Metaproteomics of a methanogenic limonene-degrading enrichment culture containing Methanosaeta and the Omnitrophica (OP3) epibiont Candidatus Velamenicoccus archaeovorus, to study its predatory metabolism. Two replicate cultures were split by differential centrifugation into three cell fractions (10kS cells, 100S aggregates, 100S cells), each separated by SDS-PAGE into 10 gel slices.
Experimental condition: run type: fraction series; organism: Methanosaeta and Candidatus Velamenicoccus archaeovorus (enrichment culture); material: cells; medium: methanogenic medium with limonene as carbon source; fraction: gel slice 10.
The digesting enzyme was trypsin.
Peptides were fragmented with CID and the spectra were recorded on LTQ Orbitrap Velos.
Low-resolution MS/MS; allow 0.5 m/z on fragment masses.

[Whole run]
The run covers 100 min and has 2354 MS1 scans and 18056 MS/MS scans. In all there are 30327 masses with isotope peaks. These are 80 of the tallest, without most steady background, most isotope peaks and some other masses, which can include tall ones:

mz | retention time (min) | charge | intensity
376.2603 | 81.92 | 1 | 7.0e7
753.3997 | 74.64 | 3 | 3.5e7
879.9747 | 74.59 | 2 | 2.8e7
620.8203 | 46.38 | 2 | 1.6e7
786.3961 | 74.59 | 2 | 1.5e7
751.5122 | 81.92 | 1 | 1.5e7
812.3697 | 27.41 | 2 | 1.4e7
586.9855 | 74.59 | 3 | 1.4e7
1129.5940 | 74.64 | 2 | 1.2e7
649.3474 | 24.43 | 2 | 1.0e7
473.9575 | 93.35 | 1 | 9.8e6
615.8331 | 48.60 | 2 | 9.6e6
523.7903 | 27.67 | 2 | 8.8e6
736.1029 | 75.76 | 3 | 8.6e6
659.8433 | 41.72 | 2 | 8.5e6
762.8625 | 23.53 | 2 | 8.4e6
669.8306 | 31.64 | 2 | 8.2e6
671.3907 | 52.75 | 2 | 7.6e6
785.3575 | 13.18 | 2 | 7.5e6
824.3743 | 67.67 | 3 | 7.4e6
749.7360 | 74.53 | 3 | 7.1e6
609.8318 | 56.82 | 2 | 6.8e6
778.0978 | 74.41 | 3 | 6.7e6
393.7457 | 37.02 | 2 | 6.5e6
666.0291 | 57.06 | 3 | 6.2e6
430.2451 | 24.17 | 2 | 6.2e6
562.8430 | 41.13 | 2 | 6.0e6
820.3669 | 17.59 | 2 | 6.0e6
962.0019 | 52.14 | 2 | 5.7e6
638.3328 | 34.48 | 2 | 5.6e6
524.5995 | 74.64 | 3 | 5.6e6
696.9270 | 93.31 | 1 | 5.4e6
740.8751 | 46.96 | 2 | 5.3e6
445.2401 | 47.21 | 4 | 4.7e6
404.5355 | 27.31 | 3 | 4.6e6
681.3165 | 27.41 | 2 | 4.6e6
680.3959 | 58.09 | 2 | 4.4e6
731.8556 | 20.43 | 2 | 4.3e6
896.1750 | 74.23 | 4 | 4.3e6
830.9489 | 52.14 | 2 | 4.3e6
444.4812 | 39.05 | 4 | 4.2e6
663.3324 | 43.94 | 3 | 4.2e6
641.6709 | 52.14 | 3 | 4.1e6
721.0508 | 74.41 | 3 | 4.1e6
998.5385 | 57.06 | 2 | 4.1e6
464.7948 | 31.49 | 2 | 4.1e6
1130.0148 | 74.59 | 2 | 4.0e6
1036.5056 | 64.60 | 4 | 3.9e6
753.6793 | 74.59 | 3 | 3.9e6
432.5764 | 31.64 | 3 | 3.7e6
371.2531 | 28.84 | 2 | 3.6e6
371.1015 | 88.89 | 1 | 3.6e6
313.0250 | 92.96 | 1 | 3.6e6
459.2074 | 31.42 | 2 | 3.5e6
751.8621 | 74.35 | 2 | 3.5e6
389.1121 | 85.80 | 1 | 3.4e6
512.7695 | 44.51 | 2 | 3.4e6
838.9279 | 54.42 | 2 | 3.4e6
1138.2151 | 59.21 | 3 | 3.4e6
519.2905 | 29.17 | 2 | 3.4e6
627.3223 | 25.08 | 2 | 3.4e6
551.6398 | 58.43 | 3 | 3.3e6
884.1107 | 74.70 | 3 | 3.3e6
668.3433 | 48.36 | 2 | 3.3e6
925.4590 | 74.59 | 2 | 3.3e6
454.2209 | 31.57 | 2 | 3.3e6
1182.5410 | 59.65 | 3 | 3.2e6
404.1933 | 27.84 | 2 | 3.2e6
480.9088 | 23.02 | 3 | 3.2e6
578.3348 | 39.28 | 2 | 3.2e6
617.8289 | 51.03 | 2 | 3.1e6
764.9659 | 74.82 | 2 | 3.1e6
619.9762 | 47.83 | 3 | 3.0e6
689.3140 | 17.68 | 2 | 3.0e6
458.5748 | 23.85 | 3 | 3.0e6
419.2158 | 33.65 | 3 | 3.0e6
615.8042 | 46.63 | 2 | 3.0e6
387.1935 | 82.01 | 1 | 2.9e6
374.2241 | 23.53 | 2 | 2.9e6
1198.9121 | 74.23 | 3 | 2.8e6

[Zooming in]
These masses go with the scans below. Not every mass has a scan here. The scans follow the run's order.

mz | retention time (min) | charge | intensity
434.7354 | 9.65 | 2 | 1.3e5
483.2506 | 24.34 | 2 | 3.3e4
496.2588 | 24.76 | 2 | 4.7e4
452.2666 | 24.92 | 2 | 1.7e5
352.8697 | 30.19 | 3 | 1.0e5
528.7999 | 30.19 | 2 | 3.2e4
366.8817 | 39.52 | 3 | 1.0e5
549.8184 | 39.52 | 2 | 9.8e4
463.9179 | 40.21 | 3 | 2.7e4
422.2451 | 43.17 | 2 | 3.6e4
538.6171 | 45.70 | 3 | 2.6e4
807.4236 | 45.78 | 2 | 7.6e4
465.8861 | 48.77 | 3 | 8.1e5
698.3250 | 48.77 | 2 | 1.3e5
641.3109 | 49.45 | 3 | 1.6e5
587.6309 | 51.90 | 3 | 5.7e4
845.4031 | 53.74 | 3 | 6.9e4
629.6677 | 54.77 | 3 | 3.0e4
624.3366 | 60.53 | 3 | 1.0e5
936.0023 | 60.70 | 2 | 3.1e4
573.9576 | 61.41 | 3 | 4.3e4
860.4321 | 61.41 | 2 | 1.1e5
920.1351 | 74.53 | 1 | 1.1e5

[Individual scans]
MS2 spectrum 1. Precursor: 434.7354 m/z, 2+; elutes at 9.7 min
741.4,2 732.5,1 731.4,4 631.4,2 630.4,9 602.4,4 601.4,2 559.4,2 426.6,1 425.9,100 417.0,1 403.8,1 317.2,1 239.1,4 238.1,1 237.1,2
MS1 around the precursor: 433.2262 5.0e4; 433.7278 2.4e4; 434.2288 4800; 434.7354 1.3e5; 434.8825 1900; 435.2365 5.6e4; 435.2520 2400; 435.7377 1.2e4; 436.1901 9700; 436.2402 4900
Leading candidate: HTALEAAR - 95%
Assigned peaks: 425.9 is precursor-H2O^2, 630.4 is y6, 731.4 is y7, 239.1 is b2, 631.4 is y6 M+1, 732.5 is y7 M+1, 317.2 is y3

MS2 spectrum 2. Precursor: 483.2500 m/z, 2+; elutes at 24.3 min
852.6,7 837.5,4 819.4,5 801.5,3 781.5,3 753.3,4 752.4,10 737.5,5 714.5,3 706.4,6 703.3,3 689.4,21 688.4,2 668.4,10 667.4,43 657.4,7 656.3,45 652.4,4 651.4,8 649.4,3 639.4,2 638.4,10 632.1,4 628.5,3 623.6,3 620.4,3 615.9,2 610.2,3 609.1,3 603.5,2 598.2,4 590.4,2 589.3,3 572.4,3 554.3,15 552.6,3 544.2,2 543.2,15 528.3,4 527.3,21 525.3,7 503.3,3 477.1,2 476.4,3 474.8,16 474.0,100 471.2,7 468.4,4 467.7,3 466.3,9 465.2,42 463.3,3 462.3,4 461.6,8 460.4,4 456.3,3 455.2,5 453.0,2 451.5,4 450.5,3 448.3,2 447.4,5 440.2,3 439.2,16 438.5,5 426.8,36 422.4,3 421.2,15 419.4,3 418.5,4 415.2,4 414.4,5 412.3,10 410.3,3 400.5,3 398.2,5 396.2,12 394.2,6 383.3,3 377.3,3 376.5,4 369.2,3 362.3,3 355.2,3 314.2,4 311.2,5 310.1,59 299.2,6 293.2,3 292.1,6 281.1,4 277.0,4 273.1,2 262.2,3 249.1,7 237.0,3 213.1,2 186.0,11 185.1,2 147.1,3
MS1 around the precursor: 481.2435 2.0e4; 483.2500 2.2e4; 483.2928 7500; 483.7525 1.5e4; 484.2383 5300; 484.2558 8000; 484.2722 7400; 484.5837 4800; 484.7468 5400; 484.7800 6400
Leading candidate: [Acetyl]-AGKIDEYK - 99%
Assigned peaks: 474.0 is precursor-H2O^2, 310.1 is y2, 656.3 is b6, 667.4 is y5, 426.8 is y7^2, 527.3 is b5, 439.2 is y3, 421.2 is y3-H2O, 554.3 is y4, 412.3 is b4, 638.4 is b6-H2O, 668.4 is y5 M+1, 657.4 is b6 M+1, 292.1 is y2-H2O, 299.2 is b3, 819.4 is b7, 528.3 is b5 M+1, 147.1 is y1, 440.2 is y3 M+1, 422.4 is y3-H2O M+1, 639.4 is b6-H2O M+1

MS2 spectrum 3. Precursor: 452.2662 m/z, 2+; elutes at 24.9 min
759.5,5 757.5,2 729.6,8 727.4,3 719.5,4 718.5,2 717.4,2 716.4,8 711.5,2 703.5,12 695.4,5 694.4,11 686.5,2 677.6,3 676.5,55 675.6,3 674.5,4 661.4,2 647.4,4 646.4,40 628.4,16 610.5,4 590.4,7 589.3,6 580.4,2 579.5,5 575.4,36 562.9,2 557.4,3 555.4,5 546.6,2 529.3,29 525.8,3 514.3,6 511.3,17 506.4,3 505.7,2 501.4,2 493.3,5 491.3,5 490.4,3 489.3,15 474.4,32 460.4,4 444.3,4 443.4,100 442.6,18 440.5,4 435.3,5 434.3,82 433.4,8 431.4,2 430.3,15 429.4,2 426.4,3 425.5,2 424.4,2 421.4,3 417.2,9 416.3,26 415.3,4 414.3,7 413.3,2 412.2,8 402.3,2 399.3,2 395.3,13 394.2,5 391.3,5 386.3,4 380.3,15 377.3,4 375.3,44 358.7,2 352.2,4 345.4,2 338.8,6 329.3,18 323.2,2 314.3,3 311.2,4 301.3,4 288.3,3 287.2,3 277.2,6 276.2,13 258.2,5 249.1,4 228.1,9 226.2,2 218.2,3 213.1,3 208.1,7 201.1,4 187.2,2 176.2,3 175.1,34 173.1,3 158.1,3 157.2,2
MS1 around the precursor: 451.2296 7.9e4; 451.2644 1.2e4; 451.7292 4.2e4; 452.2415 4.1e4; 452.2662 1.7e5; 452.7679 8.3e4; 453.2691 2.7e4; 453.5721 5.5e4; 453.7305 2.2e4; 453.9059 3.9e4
Leading candidate: GGITTVVTR - 99%
Assigned peaks: 443.4 is precursor-H2O^2, 676.5 is y6, 375.3 is y3, 575.4 is y5, 175.1 is y1, 474.4 is y4, 529.3 is b6, 329.3 is b4, 511.3 is b6-H2O, 628.4 is b7, 430.3 is b5, 395.3 is y7^2, 276.2 is y2, 228.1 is b3, 412.2 is b5-H2O, 311.2 is b4-H2O, 158.1 is y1-NH3, 677.6 is y6 M+1, 557.4 is y5-H2O, 413.3 is b5-H2O M+1, 431.4 is b5 M+1, 157.2 is y1-H2O

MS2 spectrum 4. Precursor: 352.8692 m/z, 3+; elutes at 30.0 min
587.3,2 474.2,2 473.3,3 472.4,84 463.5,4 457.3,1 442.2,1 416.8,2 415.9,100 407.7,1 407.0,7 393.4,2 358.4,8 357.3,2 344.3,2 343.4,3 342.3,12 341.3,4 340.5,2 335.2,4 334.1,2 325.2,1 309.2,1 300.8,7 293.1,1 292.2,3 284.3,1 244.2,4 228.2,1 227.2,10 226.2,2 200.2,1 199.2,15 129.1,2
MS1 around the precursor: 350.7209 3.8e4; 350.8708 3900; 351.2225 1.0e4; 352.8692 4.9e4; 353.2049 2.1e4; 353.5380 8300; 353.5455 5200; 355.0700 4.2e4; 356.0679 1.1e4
Leading candidate: LLDDKDLPK - 99%
Assigned peaks: 415.9 is y7^2, 472.4 is y8^2, 199.2 is a2, 342.3 is b3, 227.2 is b2, 358.4 is y6^2, 300.8 is y5^2, 244.2 is y2, 463.5 is y8-H2O^2, 129.1 is y1-H2O, 226.2 is y2-H2O, 457.3 is b4

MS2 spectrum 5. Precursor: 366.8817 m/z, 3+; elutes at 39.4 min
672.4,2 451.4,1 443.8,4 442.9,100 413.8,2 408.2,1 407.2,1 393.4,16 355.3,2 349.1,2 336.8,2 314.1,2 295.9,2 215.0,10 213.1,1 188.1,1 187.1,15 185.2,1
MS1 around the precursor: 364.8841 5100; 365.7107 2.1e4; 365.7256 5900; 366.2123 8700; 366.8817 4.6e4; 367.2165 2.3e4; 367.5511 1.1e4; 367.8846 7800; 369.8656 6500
Leading candidate: DVVIVAAHFK - 90%
Assigned peaks: 442.9 is y8^2, 393.4 is y7^2, 187.1 is a2, 215.0 is b2, 336.8 is y6^2, 672.4 is y6, 314.1 is b3

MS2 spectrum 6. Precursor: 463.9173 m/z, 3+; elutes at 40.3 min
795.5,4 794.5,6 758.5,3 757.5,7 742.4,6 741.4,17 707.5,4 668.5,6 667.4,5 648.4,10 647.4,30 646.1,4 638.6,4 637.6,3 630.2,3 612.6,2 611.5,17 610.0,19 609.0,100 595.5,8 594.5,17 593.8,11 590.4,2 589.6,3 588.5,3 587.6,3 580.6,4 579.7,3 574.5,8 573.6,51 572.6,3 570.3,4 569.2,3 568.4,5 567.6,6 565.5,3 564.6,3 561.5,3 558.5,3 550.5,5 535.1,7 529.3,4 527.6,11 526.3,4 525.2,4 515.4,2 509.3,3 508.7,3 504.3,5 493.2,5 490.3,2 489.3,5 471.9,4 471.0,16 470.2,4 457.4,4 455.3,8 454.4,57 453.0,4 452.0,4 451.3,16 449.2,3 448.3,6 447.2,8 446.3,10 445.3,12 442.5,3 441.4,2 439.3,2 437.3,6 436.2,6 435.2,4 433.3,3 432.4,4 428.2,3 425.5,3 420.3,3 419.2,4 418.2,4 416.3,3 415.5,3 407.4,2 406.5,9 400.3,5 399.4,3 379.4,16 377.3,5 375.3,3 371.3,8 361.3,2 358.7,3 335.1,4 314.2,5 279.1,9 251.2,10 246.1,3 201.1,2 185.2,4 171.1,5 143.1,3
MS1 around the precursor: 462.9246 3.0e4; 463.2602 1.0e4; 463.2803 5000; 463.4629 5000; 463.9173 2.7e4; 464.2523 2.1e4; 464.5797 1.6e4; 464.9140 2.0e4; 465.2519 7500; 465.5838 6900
Leading candidate: not identified

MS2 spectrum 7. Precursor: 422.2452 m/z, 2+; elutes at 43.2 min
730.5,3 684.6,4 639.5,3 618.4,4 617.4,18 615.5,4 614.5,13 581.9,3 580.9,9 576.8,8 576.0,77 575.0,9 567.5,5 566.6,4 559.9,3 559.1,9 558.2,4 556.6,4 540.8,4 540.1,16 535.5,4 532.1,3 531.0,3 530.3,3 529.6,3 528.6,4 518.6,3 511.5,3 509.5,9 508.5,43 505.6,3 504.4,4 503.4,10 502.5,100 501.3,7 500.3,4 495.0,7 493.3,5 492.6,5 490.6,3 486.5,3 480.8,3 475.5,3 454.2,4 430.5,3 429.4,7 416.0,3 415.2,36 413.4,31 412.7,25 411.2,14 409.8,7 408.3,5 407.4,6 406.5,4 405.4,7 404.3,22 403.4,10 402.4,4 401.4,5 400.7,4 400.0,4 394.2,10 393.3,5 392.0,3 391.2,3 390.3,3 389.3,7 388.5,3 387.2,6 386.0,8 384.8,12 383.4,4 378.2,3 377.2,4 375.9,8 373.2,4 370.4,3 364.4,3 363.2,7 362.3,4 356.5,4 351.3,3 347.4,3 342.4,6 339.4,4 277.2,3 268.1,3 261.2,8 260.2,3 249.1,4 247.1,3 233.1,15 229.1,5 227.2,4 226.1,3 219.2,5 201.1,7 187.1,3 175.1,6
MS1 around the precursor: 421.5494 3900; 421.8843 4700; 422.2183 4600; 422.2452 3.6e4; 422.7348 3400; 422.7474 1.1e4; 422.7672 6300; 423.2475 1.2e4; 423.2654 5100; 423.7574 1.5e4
Leading candidate: unknown

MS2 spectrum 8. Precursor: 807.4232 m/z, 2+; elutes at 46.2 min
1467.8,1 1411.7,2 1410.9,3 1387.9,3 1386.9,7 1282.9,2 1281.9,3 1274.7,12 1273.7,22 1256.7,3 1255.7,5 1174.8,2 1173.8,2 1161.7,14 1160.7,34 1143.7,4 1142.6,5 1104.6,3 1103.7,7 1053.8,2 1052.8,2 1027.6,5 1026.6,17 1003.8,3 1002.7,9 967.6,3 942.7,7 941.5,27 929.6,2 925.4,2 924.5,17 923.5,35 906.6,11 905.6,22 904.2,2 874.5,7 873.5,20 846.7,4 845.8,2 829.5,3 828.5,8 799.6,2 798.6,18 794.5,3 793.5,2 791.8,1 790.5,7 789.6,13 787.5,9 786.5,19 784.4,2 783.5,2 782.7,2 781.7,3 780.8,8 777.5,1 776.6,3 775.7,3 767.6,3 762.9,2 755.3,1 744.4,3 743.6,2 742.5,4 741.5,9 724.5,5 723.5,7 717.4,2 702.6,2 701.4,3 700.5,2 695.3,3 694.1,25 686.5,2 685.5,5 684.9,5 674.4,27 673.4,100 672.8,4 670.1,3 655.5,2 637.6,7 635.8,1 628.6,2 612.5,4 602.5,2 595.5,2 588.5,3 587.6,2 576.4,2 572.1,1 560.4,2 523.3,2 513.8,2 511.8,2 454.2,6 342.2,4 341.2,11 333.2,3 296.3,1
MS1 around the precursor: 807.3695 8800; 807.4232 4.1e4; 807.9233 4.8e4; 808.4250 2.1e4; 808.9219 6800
Leading candidate: NIIIGTESIPNEEGK - 99%
Assigned peaks: 673.4 is y6, 923.5 is b9-H2O, 1160.7 is y11, 674.4 is y6 M+1, 941.5 is b9, 694.1 is y13^2, 1273.7 is y12, 873.5 is y8, 786.5 is y7, 798.6 is precursor-H2O^2, 1161.7 is y11 M+1, 1274.7 is y12 M+1, 341.2 is b3, 741.5 is b7, 787.5 is y7 M+1, 1002.7 is y9, 828.5 is b8, 723.5 is b7-H2O, 1103.7 is y10, 874.5 is y8 M+1, 1386.9 is y13, 942.7 is b9 M+1, 454.2 is b4, 1142.6 is y11-H2O, 1255.7 is y12-H2O, 742.5 is b7 M+1, 1143.7 is y11-H2O M+1, 612.5 is b6, 1410.9 is b13, 1003.8 is y9 M+1, 829.5 is b8 M+1, 1104.6 is y10 M+1, 1387.9 is y13 M+1, 333.2 is y3, 1411.7 is b13 M+1, 1467.8 is b14

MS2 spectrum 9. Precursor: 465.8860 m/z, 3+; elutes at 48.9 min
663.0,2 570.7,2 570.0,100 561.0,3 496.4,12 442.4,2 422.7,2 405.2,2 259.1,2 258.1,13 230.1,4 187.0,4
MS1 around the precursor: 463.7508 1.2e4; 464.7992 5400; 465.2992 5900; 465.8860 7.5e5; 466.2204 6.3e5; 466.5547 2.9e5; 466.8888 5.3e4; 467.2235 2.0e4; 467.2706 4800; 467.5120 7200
Leading candidate: AWFFADTSGTHR - 90%
Assigned peaks: 570.0 is y10^2, 258.1 is b2, 496.4 is y9^2, 230.1 is a2, 561.0 is y10-H2O^2, 663.0 is y11^2, 405.2 is b3

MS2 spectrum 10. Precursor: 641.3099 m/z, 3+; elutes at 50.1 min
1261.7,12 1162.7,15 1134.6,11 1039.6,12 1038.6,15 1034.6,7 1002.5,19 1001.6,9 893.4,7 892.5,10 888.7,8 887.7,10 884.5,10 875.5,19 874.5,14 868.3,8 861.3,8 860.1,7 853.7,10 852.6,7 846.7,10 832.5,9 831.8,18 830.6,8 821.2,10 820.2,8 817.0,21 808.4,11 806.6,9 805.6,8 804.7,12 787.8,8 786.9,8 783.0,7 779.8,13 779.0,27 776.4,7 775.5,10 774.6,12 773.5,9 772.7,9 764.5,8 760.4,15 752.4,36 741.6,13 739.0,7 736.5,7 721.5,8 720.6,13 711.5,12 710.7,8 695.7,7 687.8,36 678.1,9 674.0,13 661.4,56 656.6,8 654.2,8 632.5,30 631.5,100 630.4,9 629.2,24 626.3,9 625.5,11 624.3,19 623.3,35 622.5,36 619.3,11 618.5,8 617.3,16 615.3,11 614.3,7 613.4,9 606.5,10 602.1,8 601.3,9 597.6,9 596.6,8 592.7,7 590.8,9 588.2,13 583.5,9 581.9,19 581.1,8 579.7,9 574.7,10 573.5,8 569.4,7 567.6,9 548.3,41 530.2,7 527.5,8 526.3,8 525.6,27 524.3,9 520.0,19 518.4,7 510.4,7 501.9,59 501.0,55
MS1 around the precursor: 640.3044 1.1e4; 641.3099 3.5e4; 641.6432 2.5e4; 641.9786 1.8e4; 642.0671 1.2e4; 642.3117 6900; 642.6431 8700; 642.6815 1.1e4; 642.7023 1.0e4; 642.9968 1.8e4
Leading candidate: GRVIDVDEYDVIEEDR - 99%
Assigned peaks: 631.5 is b11^2, 661.4 is y5, 548.3 is y4, 687.8 is b12^2, 752.4 is b13^2, 817.0 is b14^2, 520.0 is y8^2, 875.5 is y7, 581.9 is b10^2, 760.4 is y6, 1038.6 is y8, 1162.7 is b10, 874.5 is b15^2, 1261.7 is b11, 884.5 is b8, 524.3 is b9^2 or b5-NH3, 530.2 is y4-H2O

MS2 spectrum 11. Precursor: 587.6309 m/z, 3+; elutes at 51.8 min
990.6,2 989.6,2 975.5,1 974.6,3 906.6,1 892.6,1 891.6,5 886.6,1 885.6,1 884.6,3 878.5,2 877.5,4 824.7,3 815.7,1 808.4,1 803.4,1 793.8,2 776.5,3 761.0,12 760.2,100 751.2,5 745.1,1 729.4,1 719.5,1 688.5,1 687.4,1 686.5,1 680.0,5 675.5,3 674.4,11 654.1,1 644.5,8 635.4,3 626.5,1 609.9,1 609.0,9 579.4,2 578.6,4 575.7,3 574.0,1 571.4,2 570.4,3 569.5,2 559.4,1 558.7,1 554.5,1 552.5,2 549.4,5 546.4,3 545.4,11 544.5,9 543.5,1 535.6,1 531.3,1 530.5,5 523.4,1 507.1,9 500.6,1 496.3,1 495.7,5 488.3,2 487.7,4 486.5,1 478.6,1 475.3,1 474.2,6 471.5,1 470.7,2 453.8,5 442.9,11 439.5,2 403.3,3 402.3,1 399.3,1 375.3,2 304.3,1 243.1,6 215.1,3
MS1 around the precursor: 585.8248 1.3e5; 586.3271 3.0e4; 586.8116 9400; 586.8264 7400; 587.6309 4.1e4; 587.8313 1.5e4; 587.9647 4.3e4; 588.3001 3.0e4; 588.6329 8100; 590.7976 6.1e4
Leading candidate: IEPDHLGDPLEAAVER - 99%
Assigned peaks: 760.2 is y14^2, 674.4 is y6, 545.4 is y5, 442.9 is y8^2, 609.0 is b11^2, 544.5 is b10^2, 507.1 is y14^3, 644.5 is b12^2, 474.2 is y4, 243.1 is b2, 680.0 is b13^2, 877.5 is b8, 215.1 is a2, 403.3 is y3, 884.6 is y8, 546.4 is y5 M+1, 675.5 is y6 M+1, 974.6 is b9, 824.7 is y15^2, 439.5 is b8^2, 878.5 is b8 M+1, 475.3 is y4 M+1, 975.5 is b9 M+1, 885.6 is y8 M+1

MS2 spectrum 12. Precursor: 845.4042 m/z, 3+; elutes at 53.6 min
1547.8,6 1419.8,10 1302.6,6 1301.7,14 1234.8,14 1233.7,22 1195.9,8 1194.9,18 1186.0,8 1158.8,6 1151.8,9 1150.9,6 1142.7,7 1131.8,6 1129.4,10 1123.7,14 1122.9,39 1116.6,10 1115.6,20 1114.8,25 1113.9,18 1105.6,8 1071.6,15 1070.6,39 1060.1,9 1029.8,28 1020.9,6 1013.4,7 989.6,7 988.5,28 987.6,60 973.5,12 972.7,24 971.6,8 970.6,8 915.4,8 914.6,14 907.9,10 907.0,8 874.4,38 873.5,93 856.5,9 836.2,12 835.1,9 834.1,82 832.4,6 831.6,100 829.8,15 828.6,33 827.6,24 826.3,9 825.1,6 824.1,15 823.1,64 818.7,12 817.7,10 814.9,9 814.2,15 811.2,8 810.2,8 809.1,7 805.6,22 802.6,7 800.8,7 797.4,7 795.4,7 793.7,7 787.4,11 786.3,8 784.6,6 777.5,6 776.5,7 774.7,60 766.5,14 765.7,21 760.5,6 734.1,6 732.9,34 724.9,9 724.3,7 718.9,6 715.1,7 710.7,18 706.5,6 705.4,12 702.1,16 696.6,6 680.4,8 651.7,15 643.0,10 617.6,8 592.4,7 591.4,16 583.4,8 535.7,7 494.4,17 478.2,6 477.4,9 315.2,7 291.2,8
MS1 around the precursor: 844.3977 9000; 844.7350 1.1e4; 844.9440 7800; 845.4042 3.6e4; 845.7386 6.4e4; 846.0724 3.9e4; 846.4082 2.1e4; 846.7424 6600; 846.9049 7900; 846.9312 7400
Leading candidate: KTQNQGWAGVYWQNPANNWGSK - 99%
Assigned peaks: 831.6 is b14^2, 873.5 is y8, 774.7 is b13^2, 987.6 is y9, 1122.9 is b19^2, 1070.6 is b10, 874.4 is y8 M+1, 732.9 is y12^2, 988.5 is y9 M+1, 1029.8 is b18^2, 972.7 is b17^2, 1233.7 is b11, 1115.6 is y10, 1194.9 is b21^2 or y21-H2O^2, 710.7 is b12^2, 494.4 is y9^2, 591.4 is y5, 1071.6 is b10 M+1, 651.7 is y11^2, 1234.8 is b11 M+1, 1301.7 is y11, 914.6 is b8, 705.4 is y6, 1419.8 is b12, 1116.6 is y10 M+1, 477.4 is y4, 856.5 is y8-NH3, 583.4 is b5-NH3, 970.6 is y9-NH3, 291.2 is y3, 617.6 is b11^2, 776.5 is y7, 592.4 is y5 M+1, 1547.8 is b13, 1302.6 is y11 M+1, 706.5 is y6 M+1

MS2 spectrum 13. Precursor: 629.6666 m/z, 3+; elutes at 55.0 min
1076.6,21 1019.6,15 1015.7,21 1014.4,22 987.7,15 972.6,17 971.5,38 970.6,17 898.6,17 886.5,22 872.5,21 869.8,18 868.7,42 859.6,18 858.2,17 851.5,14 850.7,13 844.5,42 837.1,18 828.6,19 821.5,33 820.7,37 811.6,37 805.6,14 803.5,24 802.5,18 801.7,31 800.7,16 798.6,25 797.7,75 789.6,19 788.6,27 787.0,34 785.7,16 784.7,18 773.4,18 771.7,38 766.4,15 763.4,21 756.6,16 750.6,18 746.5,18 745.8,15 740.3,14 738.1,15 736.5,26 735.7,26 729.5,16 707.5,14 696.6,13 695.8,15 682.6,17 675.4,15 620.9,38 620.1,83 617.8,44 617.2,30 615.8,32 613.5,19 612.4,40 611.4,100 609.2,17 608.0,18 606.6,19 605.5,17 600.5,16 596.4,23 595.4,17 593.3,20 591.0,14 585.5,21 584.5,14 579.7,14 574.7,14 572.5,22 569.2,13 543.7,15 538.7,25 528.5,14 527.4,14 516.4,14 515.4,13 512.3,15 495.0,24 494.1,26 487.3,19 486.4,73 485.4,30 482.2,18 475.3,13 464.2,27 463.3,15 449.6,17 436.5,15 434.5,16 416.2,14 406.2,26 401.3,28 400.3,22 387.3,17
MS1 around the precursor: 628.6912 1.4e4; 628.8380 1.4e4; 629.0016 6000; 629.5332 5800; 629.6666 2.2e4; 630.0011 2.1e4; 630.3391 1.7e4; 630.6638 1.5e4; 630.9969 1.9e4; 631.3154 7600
Leading candidate: NAQQAIM[Oxidation]VFGPVQAAVAR - 90%
Assigned peaks: 868.7 is y9, 811.6 is y8, 821.5 is b16^2, 615.8 is y6, 736.5 is b14^2, 1015.7 is y10, 872.5 is b8, 1076.6 is b10, 869.8 is y9 M+1, 773.4 is b7, 1019.6 is b9

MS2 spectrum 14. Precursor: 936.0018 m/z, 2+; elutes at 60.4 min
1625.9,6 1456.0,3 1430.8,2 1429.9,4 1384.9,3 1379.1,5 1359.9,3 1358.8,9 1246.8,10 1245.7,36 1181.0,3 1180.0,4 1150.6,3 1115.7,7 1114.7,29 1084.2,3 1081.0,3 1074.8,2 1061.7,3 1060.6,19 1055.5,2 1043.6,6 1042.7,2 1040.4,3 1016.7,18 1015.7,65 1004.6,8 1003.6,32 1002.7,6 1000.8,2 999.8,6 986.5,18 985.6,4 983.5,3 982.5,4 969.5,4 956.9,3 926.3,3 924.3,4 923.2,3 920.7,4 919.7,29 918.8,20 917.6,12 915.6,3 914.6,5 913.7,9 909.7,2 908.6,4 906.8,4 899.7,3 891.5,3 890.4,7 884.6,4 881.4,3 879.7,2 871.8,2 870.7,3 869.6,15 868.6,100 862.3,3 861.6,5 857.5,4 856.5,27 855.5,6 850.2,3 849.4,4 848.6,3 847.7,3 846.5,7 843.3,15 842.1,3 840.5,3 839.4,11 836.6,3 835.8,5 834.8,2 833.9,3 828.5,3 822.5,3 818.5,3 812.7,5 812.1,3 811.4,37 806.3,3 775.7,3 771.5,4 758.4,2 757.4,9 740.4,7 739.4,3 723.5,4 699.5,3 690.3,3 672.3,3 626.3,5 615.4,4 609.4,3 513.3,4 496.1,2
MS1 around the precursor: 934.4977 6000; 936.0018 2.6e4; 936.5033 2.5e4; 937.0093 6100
Relative to scan 13, this peptide measures about 15.99 Da lighter. Recurring here: scan 13's y6, y8, y9 and y10. Moved by the same mass: scan 13's b7 to 757.4, b8 to 856.5, b9 to 1003.6, b10 to 1060.6.
Leading candidate: NAQQAIMVFGPVQAAVAR - 99%
Assigned peaks: 868.6 is y9, 1015.7 is y10, 811.4 is y8, 1245.7 is y12, 1003.6 is b9, 1114.7 is y11, 856.5 is b8, 1060.6 is b10, 1016.7 is y10 M+1, 986.5 is b9-NH3, 869.6 is y9 M+1, 839.4 is b8-NH3, 1246.8 is y12 M+1, 757.4 is b7, 1358.8 is y13, 1004.6 is b9 M+1, 1115.7 is y11 M+1, 740.4 is b7-NH3, 1625.9 is b16, 1043.6 is b10-NH3, 626.3 is b6, 513.3 is b5, 857.5 is b8 M+1, 1429.9 is y14, 985.6 is b9-H2O, 615.4 is y6, 1359.9 is y13 M+1, 1384.9 is b13, 609.4 is b6-NH3, 739.4 is b7-H2O, 840.5 is b8-NH3 M+1, 1061.7 is b10 M+1, 828.5 is a8, 1042.7 is b10-H2O, 1430.8 is y14 M+1, 758.4 is b7 M+1

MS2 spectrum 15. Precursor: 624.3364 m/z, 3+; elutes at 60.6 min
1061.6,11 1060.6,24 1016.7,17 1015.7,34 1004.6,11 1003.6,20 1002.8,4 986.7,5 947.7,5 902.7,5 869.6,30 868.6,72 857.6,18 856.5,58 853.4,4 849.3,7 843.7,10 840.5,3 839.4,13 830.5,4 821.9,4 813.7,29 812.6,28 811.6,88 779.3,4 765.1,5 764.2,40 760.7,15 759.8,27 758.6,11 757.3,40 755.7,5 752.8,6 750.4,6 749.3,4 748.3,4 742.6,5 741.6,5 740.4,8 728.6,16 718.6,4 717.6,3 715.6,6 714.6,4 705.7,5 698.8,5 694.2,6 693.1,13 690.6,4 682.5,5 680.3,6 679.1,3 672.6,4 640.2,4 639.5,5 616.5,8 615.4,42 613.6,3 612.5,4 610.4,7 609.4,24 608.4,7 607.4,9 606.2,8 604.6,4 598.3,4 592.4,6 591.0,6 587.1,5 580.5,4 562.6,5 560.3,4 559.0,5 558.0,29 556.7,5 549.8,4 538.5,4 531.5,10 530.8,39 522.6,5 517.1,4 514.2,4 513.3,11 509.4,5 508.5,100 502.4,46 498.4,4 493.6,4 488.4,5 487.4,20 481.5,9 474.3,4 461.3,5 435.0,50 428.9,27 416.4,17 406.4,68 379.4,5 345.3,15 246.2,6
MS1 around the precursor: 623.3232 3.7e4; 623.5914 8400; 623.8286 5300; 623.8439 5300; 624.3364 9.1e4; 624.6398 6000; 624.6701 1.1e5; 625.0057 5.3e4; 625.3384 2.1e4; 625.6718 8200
Same neutral mass as scan 14, at another charge and at about the same time. Shared peaks include scan 14's b7, b8, b9, b10, y6, y8, y9 and y10.
Leading candidate: NAQQAIMVFGPVQAAVAR - 99%
Assigned peaks: 508.5 is y10^2, 811.6 is y8, 868.6 is y9, 406.4 is y8^2, 856.5 is b8, 435.0 is y9^2, 502.4 is b9^2, 615.4 is y6, 757.3 is b7, 764.2 is b15^2, 530.8 is b10^2, 1015.7 is y10, 869.6 is y9 M+1, 558.0 is y11^2, 813.7 is b16^2, 812.6 is y8 M+1, 428.9 is b8^2, 609.4 is b6-NH3, 1060.6 is b10, 1003.6 is b9, 487.4 is y5, 857.6 is b8 M+1, 1016.7 is y10 M+1, 416.4 is y4, 728.6 is b14^2, 345.3 is y3, 693.1 is b13^2, 839.4 is b8-NH3, 1004.6 is b9 M+1, 1061.6 is b10 M+1, 513.3 is b5, 843.7 is y16^2, 740.4 is b7-NH3, 616.5 is y6 M+1, 610.4 is b6-NH3 M+1, 246.2 is y2, 715.6 is y14^2, 488.4 is y5 M+1, 741.6 is b7-NH3 M+1, 514.2 is b5 M+1, 840.5 is b8-NH3 M+1

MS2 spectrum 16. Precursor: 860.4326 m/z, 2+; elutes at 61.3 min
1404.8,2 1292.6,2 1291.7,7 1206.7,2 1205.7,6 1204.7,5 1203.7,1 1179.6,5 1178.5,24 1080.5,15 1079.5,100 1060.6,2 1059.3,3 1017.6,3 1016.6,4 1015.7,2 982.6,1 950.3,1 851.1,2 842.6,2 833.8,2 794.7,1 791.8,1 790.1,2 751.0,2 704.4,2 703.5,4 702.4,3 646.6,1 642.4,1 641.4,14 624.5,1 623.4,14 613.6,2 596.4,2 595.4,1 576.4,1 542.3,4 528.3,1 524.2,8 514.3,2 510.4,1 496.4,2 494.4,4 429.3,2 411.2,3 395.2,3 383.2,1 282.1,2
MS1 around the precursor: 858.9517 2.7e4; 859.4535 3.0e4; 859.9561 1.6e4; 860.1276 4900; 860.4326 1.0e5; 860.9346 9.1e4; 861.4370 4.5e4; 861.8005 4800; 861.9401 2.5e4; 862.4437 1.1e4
Leading candidate: ESVLLVPDYQWQDK - 99%
Assigned peaks: 1079.5 is y8, 1178.5 is y9, 1080.5 is y8 M+1, 641.4 is b6, 623.4 is b6-H2O, 524.2 is b5-H2O, 1291.7 is y10, 1179.6 is y9 M+1, 1016.6 is b9, 542.3 is b5, 411.2 is b4-H2O, 1017.6 is b9 M+1, 1292.6 is y10 M+1, 514.3 is a5, 1404.8 is y11, 624.5 is b6-H2O M+1, 642.4 is b6 M+1

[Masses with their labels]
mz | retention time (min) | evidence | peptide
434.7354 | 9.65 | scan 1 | HTALEAAR
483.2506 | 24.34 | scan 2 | [Acetyl]-AGKIDEYK
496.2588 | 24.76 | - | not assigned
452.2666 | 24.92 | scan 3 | GGITTVVTR
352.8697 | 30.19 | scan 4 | LLDDKDLPK
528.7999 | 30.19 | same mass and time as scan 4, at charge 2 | LLDDKDLPK
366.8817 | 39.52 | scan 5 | DVVIVAAHFK
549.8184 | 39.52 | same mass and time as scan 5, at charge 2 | DVVIVAAHFK
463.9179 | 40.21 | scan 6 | not assigned
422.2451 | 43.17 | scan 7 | not assigned
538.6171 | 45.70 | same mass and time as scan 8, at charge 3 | NIIIGTESIPNEEGK
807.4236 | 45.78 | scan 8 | NIIIGTESIPNEEGK
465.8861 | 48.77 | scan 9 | AWFFADTSGTHR
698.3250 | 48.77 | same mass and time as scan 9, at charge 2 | AWFFADTSGTHR
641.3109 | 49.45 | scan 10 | GRVIDVDEYDVIEEDR
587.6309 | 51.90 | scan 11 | IEPDHLGDPLEAAVER
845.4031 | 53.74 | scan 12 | KTQNQGWAGVYWQNPANNWGSK
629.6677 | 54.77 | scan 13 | NAQQAIM[Oxidation]VFGPVQAAVAR
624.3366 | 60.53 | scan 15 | NAQQAIMVFGPVQAAVAR
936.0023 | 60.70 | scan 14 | NAQQAIMVFGPVQAAVAR
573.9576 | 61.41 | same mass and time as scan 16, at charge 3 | ESVLLVPDYQWQDK
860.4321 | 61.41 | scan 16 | ESVLLVPDYQWQDK
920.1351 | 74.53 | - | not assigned